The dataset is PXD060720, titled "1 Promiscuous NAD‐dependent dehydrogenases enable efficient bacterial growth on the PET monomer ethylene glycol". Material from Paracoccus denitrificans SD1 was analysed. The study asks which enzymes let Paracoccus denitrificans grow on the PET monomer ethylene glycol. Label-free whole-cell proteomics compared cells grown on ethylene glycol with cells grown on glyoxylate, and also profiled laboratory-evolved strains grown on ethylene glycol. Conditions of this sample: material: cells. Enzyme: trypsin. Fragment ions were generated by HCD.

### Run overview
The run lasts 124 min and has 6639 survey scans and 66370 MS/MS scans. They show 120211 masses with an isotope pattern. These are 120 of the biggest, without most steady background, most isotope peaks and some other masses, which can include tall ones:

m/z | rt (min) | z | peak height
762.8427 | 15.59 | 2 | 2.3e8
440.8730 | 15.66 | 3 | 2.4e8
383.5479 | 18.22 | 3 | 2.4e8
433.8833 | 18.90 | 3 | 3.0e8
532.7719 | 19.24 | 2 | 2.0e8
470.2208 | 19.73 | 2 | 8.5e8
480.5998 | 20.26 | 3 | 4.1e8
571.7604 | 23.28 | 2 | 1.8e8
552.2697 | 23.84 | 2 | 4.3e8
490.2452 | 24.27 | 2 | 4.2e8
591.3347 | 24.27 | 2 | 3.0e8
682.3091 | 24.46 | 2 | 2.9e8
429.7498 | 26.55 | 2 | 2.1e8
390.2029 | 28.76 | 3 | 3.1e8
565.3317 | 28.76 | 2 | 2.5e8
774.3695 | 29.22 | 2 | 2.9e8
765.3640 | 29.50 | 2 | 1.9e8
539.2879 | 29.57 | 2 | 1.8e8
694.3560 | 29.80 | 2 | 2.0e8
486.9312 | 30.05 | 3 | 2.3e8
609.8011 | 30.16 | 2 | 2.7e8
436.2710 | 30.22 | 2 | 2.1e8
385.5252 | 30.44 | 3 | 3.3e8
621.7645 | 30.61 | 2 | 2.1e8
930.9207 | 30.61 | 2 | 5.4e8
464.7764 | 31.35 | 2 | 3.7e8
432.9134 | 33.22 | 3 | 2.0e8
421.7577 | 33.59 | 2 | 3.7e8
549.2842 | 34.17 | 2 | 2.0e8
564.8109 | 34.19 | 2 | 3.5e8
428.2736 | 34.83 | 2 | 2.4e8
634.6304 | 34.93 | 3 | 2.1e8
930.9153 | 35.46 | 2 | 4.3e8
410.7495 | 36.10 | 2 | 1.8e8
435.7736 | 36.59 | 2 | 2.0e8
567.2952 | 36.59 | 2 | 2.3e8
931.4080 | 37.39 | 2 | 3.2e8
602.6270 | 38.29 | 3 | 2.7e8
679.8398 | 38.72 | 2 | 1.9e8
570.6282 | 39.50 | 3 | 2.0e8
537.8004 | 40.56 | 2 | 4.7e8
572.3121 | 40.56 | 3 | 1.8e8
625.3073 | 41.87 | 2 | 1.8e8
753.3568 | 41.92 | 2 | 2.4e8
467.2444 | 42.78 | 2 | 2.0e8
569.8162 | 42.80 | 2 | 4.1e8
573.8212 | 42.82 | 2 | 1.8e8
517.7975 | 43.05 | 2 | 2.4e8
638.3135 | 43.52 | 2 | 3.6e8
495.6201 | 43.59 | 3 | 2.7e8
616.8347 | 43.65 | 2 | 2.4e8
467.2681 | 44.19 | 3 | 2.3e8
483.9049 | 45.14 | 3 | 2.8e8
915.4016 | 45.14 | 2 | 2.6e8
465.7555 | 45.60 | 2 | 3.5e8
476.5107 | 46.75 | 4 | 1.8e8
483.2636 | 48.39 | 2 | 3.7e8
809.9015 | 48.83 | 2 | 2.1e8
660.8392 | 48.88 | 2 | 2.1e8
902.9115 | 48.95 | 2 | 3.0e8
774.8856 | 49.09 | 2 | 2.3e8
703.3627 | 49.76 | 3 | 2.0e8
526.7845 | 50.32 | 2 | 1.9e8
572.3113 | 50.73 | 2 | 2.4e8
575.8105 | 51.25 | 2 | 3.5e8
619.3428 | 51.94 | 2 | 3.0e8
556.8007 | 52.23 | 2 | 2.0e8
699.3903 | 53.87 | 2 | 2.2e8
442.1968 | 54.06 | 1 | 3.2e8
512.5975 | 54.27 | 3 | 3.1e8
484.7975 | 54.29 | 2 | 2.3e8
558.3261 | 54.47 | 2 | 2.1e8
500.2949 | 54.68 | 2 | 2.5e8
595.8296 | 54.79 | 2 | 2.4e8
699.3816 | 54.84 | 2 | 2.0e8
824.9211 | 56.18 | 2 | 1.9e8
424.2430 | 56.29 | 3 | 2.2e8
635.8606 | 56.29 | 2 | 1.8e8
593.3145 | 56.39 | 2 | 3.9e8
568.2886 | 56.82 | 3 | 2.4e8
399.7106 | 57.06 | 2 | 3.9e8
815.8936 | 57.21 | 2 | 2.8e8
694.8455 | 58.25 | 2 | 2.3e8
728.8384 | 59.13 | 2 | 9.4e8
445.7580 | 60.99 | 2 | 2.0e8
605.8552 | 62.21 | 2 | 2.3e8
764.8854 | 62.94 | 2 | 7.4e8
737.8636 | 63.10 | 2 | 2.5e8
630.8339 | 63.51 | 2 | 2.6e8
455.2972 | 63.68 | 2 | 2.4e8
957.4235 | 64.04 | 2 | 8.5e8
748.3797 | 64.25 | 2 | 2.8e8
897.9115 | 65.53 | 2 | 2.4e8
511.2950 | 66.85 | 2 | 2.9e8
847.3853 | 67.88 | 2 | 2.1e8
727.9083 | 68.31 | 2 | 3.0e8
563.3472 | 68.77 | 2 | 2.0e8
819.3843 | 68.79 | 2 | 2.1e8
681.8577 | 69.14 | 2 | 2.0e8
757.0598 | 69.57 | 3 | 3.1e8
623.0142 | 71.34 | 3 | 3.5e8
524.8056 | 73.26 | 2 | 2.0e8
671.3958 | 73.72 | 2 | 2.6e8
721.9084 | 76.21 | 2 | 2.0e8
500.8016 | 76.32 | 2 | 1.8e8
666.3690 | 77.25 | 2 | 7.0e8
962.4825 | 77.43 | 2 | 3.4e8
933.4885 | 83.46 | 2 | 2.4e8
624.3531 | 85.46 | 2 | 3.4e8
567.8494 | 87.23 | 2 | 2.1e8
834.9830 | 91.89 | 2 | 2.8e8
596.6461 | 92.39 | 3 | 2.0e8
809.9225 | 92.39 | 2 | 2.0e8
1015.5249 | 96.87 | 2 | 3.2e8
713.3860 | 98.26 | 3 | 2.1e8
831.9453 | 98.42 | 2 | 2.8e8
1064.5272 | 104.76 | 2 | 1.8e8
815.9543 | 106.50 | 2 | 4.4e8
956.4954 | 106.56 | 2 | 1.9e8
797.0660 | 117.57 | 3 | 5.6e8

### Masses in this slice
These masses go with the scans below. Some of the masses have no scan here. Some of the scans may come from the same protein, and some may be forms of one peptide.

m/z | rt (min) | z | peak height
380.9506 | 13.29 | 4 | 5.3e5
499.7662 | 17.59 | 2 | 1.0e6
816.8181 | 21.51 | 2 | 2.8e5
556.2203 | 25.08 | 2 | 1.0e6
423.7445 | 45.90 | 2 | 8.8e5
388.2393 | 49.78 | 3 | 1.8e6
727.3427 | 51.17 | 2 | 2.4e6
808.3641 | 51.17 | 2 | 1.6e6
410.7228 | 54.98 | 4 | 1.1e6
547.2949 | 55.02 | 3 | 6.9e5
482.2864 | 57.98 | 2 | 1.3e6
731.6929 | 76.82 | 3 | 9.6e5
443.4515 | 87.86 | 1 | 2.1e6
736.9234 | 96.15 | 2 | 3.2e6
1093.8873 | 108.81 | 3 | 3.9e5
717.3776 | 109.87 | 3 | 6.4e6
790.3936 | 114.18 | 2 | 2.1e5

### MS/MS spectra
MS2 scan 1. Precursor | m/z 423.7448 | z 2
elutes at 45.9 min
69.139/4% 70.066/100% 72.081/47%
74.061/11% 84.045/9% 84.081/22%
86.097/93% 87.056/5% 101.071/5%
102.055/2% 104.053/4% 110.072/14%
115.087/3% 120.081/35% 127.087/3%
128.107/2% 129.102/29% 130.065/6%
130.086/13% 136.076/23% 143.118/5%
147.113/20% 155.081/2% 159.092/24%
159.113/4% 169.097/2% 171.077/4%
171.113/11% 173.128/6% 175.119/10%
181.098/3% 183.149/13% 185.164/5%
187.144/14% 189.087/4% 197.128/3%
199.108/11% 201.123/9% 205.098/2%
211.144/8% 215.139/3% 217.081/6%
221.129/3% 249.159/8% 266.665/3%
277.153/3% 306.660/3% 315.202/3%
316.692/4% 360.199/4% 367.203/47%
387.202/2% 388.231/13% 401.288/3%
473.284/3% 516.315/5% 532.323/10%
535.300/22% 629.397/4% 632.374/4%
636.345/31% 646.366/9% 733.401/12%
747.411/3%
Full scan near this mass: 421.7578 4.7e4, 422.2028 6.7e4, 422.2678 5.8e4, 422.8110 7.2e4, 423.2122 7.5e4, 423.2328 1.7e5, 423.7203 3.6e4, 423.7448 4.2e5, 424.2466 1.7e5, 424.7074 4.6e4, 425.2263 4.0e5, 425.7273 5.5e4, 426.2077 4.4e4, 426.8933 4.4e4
Match: LPTFGVGR
Conf.: 95%
Peaks accounted for:
70.066  imm(P)
72.081  imm(V)
74.061  imm(T)
86.097  imm(L/I)
120.081  imm(F)
171.113  int(PT-CO)
175.119  y1
181.098  int(PT-H2O)
183.149  a2
199.108  int(PT)
205.098  int(FG)
211.144  b2
367.203  y7++
388.231  y4
535.300  y5
636.345  y6
733.401  y7

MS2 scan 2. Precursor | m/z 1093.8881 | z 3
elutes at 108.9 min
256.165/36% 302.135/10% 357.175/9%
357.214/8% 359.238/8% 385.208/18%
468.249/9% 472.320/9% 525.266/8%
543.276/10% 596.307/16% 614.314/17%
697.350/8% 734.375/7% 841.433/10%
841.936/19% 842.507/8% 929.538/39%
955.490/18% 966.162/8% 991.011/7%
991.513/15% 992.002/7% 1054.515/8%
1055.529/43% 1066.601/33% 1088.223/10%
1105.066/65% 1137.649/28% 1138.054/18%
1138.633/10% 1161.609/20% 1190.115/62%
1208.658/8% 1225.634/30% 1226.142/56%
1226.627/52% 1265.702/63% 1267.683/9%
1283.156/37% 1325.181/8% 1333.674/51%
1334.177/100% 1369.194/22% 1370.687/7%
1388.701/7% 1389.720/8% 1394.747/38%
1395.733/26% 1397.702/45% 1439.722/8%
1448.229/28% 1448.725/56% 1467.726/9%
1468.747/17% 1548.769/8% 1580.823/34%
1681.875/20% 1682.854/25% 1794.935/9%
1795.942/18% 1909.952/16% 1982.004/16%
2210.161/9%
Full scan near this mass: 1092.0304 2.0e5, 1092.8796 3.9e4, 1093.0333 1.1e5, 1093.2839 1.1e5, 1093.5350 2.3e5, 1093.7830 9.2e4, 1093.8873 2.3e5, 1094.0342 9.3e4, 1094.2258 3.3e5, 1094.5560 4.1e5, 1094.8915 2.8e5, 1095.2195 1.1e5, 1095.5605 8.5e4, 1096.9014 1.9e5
Match: ALAETGATDAGIVEADLTWEGAAHSAAEVLALR
Conf.: 99%
Peaks accounted for:
256.165  b3
302.135  int(AET)
357.175  int(DAGI)
357.214  a4
359.238  y3
385.208  b4
468.249  b5-H2O
472.320  y4
525.266  b6-H2O
543.276  b6
596.307  b7-H2O
614.314  b7
697.350  b8-H2O
841.433  y16++
841.936  y16++ 13C
842.507  y8
929.538  y9
955.490  y18++
991.011  y19++
991.513  y19++ 13C
1055.529  y20++
1066.601  y10
1088.223  p-NH3+++
1105.066  y21++
1137.649  y11
1161.609  y22++
1190.115  y23++
1208.658  y12
1225.634  y24++
1226.142  y24++ 13C
1265.702  y13
1283.156  y25++
1333.674  y26++
1334.177  y26++ 13C
1369.194  y27++
1370.687  b15
1388.701  y28-H2O++
1394.747  y14
1397.702  y28++
1439.722  y29-NH3++
1448.229  y29++
1448.725  y29++ 13C
1580.823  y15
1681.875  y16
1794.935  y17
1795.942  y17 13C
1909.952  y18

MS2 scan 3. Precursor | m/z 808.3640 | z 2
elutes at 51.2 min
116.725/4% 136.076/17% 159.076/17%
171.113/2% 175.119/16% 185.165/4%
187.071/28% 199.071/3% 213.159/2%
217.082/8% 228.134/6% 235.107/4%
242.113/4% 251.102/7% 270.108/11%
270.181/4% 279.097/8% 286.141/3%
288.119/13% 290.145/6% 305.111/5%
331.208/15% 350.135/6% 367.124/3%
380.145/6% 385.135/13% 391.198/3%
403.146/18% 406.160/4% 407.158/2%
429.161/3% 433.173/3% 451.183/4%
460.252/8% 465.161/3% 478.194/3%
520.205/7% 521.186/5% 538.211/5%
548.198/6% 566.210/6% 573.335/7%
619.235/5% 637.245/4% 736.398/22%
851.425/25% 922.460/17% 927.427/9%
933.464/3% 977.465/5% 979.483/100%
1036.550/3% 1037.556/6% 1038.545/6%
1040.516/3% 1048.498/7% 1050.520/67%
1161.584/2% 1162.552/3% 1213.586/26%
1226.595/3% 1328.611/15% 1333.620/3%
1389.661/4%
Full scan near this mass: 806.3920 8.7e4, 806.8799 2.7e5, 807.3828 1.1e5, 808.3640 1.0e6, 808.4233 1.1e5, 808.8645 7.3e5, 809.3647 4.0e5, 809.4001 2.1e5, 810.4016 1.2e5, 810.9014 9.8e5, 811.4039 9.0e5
Match: DATDYAGADYIEGVR
Conf.: 99%
Peaks accounted for:
136.076  imm(Y)
159.076  a2
175.119  y1
187.071  b2
199.071  int(TD-H2O)
217.082  int(TD)
235.107  int(YA)
251.102  int(DY-CO)
270.108  b3-H2O
279.097  int(DY)
286.141  int(EGV)
288.119  b3
331.208  y3
350.135  int(DYA)
380.145  int(TDY)
385.135  b4-H2O
403.146  b4
407.158  int(DYAG)
451.183  int(ATDY)
460.252  y4
538.211  a5
548.198  b5-H2O
566.210  b5
573.335  y5
619.235  b6-H2O
637.245  b6
736.398  y6
851.425  y7
922.460  y8
979.483  y9
1050.520  y10
1213.586  y11
1328.611  y12

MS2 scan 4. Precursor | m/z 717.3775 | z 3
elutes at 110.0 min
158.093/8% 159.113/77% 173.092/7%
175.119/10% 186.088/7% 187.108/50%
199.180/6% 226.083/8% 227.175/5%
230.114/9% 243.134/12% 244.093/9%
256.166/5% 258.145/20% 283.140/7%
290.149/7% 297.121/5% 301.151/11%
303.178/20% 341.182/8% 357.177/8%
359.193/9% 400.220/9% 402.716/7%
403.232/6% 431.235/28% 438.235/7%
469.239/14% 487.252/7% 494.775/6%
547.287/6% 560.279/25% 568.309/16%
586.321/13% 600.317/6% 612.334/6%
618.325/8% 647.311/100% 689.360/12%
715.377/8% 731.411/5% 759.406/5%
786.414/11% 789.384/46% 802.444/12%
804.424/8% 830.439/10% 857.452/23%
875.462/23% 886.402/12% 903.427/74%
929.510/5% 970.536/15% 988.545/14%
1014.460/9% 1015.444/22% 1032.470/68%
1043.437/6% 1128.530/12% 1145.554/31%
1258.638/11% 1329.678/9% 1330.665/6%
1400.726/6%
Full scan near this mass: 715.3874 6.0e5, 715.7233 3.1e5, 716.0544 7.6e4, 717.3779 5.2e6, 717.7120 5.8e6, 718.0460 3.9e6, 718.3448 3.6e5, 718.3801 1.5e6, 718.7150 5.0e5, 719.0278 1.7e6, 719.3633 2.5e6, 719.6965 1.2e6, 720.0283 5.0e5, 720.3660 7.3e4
Match: unidentified

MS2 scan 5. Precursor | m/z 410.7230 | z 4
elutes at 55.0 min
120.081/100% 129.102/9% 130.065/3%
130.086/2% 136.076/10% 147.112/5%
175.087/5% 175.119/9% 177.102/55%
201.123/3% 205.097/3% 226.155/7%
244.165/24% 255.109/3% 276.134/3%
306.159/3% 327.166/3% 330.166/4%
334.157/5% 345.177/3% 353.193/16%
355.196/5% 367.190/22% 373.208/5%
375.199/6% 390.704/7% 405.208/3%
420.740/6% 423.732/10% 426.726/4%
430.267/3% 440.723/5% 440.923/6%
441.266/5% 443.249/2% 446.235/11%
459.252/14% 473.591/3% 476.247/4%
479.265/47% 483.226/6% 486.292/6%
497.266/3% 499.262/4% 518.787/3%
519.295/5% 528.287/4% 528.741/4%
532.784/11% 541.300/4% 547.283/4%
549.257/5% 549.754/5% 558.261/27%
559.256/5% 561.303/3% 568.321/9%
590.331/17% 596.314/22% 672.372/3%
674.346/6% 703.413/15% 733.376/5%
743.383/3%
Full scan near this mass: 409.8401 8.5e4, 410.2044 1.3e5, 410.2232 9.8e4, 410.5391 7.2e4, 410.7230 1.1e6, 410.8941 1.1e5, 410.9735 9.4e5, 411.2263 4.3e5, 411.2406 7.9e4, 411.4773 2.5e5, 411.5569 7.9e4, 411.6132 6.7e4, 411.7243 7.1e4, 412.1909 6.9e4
Match: GFDRPNIHLAFQPK
Conf.: 99%
Peaks accounted for:
120.081  imm(F)
129.102  y1-H2O
130.086  y1-NH3
147.112  y1
177.102  a2
205.097  b2
226.155  y2-H2O
244.165  y2
276.134  int(FQ)
355.196  y3-NH3
420.740  y7++
440.923  y11+++
479.265  y12+++
519.295  y4
528.287  y13+++
590.331  y5
703.413  y6

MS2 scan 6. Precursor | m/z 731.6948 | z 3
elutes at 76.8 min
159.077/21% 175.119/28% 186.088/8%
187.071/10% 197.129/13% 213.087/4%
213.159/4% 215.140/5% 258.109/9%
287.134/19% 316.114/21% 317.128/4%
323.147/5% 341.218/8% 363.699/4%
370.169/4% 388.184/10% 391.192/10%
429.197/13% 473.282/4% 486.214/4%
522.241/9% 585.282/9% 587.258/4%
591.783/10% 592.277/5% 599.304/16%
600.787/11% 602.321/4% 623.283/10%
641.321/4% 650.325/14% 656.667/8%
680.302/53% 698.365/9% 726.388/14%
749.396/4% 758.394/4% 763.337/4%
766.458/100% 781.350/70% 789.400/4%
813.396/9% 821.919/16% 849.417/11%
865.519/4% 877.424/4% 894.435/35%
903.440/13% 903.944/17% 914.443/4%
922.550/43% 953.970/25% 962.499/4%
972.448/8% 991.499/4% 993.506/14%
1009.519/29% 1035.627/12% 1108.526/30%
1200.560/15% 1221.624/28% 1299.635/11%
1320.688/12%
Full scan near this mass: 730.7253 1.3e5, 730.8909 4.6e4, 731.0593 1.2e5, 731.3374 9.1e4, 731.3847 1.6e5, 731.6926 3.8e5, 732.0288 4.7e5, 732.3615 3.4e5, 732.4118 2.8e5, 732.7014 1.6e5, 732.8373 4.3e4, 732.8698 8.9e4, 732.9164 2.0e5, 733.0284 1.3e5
Match: TGQTYGAGHVIDVLTGTMTDR
Conf.: 99%
Peaks accounted for:
159.077  b2
175.119  y1
186.088  int(GQ)
197.129  int(LT-H2O)
213.159  int(VI)
215.140  int(LT)
287.134  b3
323.147  int(GAGH)
370.169  b4-H2O
388.184  b4
391.192  y3
522.241  y4
591.783  b12-H2O++
592.277  b12-NH3++
600.787  b12++
623.283  y5
641.321  b13-H2O++
650.325  b13++
680.302  y6
763.337  y7-H2O
781.350  y7
813.396  y16-NH3++
821.919  y16++
877.424  y8-NH3
894.435  y8
903.440  y17++
903.944  y17++ 13C
953.970  y18++
972.448  b10
993.506  y9
1108.526  y10
1200.560  b12
1221.624  y11
1299.635  b13
1320.688  y12

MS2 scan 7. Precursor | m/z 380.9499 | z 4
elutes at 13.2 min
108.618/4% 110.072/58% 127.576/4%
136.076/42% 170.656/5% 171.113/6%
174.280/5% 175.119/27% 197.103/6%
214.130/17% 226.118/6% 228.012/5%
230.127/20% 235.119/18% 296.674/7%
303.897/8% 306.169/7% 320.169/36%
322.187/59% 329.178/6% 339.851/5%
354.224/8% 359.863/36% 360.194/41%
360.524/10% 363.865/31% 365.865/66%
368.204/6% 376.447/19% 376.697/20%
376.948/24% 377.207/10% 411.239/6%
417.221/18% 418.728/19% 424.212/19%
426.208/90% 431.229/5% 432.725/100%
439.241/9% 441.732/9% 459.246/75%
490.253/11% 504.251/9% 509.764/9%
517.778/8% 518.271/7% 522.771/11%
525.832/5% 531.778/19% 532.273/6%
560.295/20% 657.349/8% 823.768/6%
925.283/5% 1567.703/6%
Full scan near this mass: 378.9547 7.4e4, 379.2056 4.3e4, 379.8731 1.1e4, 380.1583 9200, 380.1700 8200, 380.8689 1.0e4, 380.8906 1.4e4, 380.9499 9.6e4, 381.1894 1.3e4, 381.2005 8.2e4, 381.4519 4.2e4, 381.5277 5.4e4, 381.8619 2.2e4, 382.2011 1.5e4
Match: RGPDGRPQPTHFR
Conf.: 99%
Peaks accounted for:
110.072  imm(H)
175.119  y1
197.103  b2-NH3
214.130  b2
226.118  int(PQ)
230.127  y3++
320.169  b6++
322.187  y2
329.178  y5++
365.865  y9+++
376.447  p-H2O++++
376.697  p-NH3++++
376.948  p-NH3++++ 13C
424.212  b8-NH3++
426.208  b4
432.725  b8++
439.241  int(GRPQ)
441.732  y7++
459.246  y3
522.771  b10-H2O++
531.778  b10++
560.295  y4
657.349  y5

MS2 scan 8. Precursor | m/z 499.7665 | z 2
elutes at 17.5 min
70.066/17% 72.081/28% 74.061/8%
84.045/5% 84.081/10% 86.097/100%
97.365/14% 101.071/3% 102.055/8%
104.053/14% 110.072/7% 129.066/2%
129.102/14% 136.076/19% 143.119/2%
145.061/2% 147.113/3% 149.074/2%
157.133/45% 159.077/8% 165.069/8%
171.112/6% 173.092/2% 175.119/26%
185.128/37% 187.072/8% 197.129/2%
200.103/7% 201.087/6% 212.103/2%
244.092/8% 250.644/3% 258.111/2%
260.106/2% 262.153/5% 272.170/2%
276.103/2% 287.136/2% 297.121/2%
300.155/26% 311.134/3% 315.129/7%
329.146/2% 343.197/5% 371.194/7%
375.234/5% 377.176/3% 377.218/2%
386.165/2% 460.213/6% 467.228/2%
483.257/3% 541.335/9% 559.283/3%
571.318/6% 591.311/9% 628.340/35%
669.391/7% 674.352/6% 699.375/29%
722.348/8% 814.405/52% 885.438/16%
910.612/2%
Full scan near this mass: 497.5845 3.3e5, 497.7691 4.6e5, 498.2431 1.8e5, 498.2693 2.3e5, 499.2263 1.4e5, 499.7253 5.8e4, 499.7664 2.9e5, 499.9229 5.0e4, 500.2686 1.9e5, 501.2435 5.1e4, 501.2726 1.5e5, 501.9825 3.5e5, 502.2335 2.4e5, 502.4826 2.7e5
Match: LADAGAPVER
Conf.: 99%
Peaks accounted for:
70.066  imm(P)
72.081  imm(V)
84.045  imm(E-H2O)
86.097  imm(L/I)
101.071  int(AG-CO)
102.055  imm(E)
129.066  int(AG)
157.133  a2
159.077  int(AD-CO)
175.119  y1
185.128  b2
187.072  int(AD)
197.129  int(PV)
200.103  int(AGA)
244.092  int(DAG)
287.136  y2-NH3
300.155  b3
315.129  int(ADAG)
343.197  a4
371.194  b4
483.257  y4-NH3
571.318  y5
628.340  y6
699.375  y7
814.405  y8
885.438  y9

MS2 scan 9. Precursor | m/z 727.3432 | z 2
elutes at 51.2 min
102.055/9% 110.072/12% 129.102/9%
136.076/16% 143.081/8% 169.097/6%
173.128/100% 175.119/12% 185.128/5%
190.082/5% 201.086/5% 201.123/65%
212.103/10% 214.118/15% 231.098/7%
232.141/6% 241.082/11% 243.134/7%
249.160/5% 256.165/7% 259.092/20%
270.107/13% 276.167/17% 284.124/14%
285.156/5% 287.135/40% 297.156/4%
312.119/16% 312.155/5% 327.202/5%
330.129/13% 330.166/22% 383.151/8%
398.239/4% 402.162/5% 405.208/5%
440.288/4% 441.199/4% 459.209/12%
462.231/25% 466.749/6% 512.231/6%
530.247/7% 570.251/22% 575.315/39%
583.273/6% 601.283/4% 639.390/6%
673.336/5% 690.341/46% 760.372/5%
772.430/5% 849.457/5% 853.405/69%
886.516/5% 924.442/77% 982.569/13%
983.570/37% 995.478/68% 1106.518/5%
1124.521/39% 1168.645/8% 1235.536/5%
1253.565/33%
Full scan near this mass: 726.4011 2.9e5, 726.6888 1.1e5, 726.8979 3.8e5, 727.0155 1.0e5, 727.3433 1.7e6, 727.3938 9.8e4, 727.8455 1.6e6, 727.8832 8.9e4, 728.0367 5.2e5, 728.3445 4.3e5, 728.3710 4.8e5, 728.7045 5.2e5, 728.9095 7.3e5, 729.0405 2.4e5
Match: SLEEAAYDLGETR
Conf.: 99%
Peaks accounted for:
102.055  imm(E)
136.076  imm(Y)
143.081  int(AA)
173.128  a2
175.119  y1
201.086  int(EA)
201.123  b2
231.098  int(ET)
241.082  int(EE-H2O)
243.134  int(LE)
259.092  int(EE)
276.167  y2
312.119  int(EEA-H2O)
312.155  b3-H2O
330.129  int(EEA)
330.166  b3
405.208  y3
441.199  b4-H2O
459.209  b4
462.231  y4
512.231  b5-H2O
530.247  b5
575.315  y5
583.273  b6-H2O
601.283  b6
690.341  y6
853.405  y7
924.442  y8
995.478  y9
1106.518  y10-H2O
1124.521  y10
1253.565  y11

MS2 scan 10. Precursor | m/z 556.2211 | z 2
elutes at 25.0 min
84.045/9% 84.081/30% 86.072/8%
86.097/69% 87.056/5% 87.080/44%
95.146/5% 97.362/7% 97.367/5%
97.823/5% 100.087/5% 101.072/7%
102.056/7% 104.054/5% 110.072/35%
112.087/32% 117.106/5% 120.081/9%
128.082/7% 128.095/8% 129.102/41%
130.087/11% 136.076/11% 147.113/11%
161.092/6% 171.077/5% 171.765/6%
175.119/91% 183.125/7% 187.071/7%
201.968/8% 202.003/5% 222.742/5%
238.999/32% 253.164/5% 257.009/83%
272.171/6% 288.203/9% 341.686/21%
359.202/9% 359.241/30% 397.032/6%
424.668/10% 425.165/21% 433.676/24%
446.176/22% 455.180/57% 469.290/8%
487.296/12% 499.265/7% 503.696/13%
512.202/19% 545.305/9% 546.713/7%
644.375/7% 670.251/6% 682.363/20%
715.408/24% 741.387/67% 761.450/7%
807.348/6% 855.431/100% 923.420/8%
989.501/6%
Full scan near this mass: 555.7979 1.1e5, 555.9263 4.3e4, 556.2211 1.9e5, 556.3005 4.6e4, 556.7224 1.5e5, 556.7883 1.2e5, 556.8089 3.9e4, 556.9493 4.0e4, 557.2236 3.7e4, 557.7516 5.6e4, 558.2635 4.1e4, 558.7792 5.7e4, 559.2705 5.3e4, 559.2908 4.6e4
Match: no peptide assigned

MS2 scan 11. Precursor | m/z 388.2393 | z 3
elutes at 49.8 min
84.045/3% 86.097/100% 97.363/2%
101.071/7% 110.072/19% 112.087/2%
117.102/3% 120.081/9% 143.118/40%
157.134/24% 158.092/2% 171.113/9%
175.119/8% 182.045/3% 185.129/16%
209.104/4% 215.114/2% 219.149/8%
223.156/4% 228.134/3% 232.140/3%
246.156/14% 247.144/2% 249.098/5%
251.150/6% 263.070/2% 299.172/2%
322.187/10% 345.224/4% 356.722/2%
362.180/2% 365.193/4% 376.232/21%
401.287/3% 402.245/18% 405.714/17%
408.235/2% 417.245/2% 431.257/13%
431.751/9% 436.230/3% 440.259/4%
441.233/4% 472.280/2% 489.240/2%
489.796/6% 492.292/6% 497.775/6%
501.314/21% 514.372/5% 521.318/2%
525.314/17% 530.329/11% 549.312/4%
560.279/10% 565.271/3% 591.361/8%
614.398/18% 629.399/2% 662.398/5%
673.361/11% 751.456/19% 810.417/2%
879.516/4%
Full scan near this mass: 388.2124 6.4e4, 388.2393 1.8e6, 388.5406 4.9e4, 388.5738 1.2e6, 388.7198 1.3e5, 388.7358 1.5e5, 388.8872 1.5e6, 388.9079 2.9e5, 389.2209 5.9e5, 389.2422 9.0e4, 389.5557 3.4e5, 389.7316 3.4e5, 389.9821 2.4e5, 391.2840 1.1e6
Match: LAVQHLVGLGR
Conf.: 99%
Peaks accounted for:
84.045  imm(Q-NH3)
86.097  imm(L/I)
101.071  imm(Q)
110.072  imm(H)
112.087  imm(R-NH3)
157.134  a2
158.092  y1-NH3
175.119  y1
185.129  b2
215.114  y2-NH3
223.156  int(HL-CO)
228.134  int(VQ)
232.140  y2
251.150  int(HL)
299.172  int(AVQ)
345.224  y3
365.193  int(VQH)
376.232  y7++
402.245  y4
431.751  y8-NH3++
436.230  int(AVQH)
440.259  y8++
489.796  y9++
501.314  y5
521.318  a5
525.314  y10++
549.312  b5
614.398  y6
662.398  b6
751.456  y7
879.516  y8
Likely co-fragmented peptide: GILAHLAQDAR, 3+, precursor 388.89. Ions: b2 171.113, y2 246.156, y4 489.240, b5 492.292, y5 560.279, y6 673.361, y7 810.417

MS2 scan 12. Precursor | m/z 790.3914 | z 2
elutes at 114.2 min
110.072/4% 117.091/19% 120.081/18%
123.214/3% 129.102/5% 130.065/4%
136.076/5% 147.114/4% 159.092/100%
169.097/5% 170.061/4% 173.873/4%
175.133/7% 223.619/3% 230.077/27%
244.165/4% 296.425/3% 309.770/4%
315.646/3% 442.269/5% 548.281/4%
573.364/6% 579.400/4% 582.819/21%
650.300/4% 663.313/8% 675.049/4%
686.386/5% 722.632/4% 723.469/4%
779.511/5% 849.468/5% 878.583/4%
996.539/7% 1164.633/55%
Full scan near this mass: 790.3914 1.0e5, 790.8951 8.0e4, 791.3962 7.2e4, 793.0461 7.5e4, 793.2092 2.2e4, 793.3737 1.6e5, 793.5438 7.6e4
Match: DNWPAFFEAILEK
Conf.: 99%
Peaks accounted for:
120.081  imm(F)
129.102  y1-H2O
147.114  y1
159.092  imm(W)
169.097  int(PA)
230.077  b2
573.364  y5
582.819  y10++
663.313  int(PAFFEA)
849.468  y7
996.539  y8
1164.633  y10

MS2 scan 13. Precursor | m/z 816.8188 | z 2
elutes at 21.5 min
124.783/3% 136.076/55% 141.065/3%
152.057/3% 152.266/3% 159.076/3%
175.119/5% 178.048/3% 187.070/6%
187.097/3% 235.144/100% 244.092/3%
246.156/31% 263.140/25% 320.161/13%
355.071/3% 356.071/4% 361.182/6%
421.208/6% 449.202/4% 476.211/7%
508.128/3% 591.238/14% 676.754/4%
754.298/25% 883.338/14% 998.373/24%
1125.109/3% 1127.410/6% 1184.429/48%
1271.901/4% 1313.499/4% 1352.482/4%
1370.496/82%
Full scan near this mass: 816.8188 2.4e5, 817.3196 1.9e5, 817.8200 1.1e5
Match: YVGEGEDEYDDDAR
Conf.: 99%
Peaks accounted for:
136.076  imm(Y)
159.076  int(GE-CO)
175.119  y1
187.070  int(GE)
235.144  a2
244.092  int(GEG)
246.156  y2
263.140  b2
320.161  b3
361.182  y3
421.208  a4
449.202  b4
476.211  y4
591.238  y5
676.754  y12-H2O++
754.298  y6
883.338  y7
998.373  y8
1127.410  y9
1184.429  y10
1352.482  y12-H2O
1370.496  y12

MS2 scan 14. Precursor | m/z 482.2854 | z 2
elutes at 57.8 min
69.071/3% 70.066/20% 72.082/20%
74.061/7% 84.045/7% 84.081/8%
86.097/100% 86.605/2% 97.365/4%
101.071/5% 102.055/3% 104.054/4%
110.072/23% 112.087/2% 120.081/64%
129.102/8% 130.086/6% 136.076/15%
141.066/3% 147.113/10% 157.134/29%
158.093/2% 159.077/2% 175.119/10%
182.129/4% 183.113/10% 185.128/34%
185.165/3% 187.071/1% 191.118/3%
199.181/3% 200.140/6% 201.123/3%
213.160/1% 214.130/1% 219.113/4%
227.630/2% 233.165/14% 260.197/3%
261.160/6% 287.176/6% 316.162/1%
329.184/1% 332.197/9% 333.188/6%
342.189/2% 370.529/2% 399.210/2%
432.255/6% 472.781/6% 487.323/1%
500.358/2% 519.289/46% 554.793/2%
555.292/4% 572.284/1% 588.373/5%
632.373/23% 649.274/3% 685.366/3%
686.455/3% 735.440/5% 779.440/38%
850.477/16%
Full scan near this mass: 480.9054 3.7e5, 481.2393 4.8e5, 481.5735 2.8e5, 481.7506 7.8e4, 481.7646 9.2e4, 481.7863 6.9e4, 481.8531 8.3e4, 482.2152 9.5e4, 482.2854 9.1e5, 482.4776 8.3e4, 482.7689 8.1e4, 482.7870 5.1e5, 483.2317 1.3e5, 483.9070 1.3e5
Match: IAFLSVSAR
Conf.: 99%
Peaks accounted for:
72.082  imm(V)
86.097  imm(L/I)
112.087  imm(R-NH3)
120.081  imm(F)
141.066  int(SA-H2O)
157.134  a2
158.093  y1-NH3
159.077  int(SA)
175.119  y1
183.113  int(LS-H2O)
185.128  b2
191.118  int(AF-CO)
201.123  int(LS)
219.113  int(AF)
233.165  int(FL-CO)
261.160  int(FL)
316.162  y3-NH3
332.197  b3
333.188  y3
432.255  y4
519.289  y5
632.373  y6
779.440  y7
850.477  y8

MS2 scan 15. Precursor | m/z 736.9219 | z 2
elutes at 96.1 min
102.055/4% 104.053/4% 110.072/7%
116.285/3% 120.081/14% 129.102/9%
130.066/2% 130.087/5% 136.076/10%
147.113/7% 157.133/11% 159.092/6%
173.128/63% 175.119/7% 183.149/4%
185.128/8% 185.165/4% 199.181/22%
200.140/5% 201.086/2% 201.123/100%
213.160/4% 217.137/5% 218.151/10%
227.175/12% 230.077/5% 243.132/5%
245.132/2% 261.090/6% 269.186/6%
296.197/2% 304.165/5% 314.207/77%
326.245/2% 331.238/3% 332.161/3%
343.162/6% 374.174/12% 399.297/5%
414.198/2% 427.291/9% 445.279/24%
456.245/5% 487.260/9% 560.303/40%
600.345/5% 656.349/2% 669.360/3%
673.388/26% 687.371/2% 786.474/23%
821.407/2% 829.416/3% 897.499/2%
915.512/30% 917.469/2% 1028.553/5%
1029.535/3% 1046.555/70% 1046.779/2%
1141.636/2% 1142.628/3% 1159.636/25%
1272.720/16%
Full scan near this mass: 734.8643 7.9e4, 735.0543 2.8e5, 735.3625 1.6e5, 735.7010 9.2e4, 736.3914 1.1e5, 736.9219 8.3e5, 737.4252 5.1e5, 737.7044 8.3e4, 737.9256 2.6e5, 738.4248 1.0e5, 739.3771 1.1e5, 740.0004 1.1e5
Match: not identified

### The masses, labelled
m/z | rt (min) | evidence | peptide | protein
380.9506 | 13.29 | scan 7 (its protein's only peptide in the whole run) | RGPDGRPQPTHFR | DUF2849 domain-containing protein (A1AZS2) (rests on one peptide)
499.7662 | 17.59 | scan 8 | LADAGAPVER | Transcriptional regulator, LacI family (A1BC94)
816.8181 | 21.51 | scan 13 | YVGEGEDEYDDDAR | Uncharacterized protein (A1B0J7)
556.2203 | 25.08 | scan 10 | unknown | -
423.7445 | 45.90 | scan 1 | LPTFGVGR | DNA helicase RecQ (A1B5E9)
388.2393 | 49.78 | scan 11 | LAVQHLVGLGR | Transcriptional regulator, LacI family (A1BC94)
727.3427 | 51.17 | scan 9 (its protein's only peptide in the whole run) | SLEEAAYDLGETR | Binding-protein-dependent transport systems inner membrane component (A1B9D9) (rests on one peptide)
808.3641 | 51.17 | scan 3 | DATDYAGADYIEGVR | Transcriptional regulator, LacI family (A1BC94)
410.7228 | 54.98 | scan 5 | GFDRPNIHLAFQPK | DNA helicase RecQ (A1B5E9)
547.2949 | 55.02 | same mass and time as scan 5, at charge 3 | GFDRPNIHLAFQPK | DNA helicase RecQ (A1B5E9)
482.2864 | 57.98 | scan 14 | IAFLSVSAR | Transcriptional regulator, LacI family (A1BC94)
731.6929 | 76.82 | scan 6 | TGQTYGAGHVIDVLTGTMTDR | DNA helicase RecQ (A1B5E9)
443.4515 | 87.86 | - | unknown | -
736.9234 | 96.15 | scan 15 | unknown | -
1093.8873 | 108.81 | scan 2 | ALAETGATDAGIVEADLTWEGAAHSAAEVLALR | Transcriptional regulator, LacI family (A1BC94)
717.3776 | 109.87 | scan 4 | unknown | -
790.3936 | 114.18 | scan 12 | DNWPAFFEAILEK | Uncharacterized protein (A1B0J7)

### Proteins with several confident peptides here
- Scans 1, 5 and 6: 3 peptides of DNA helicase RecQ (Pden_2656, A1B5E9). These scans cover residues 310-323, 529-549 and 558-565 of its 790 residues.
- Scans 2, 3, 8, 11 and 14: 5 peptides of Transcriptional regulator, LacI family (Pden_5078, A1BC94). These scans cover residues 156-181, 184-192, 206-238 and 310-319 of its 337 residues.
- Scans 12 and 13: 2 peptides of Uncharacterized protein (Pden_0930, A1B0J7). These scans cover residues 8-20 and 87-100 of its 117 residues.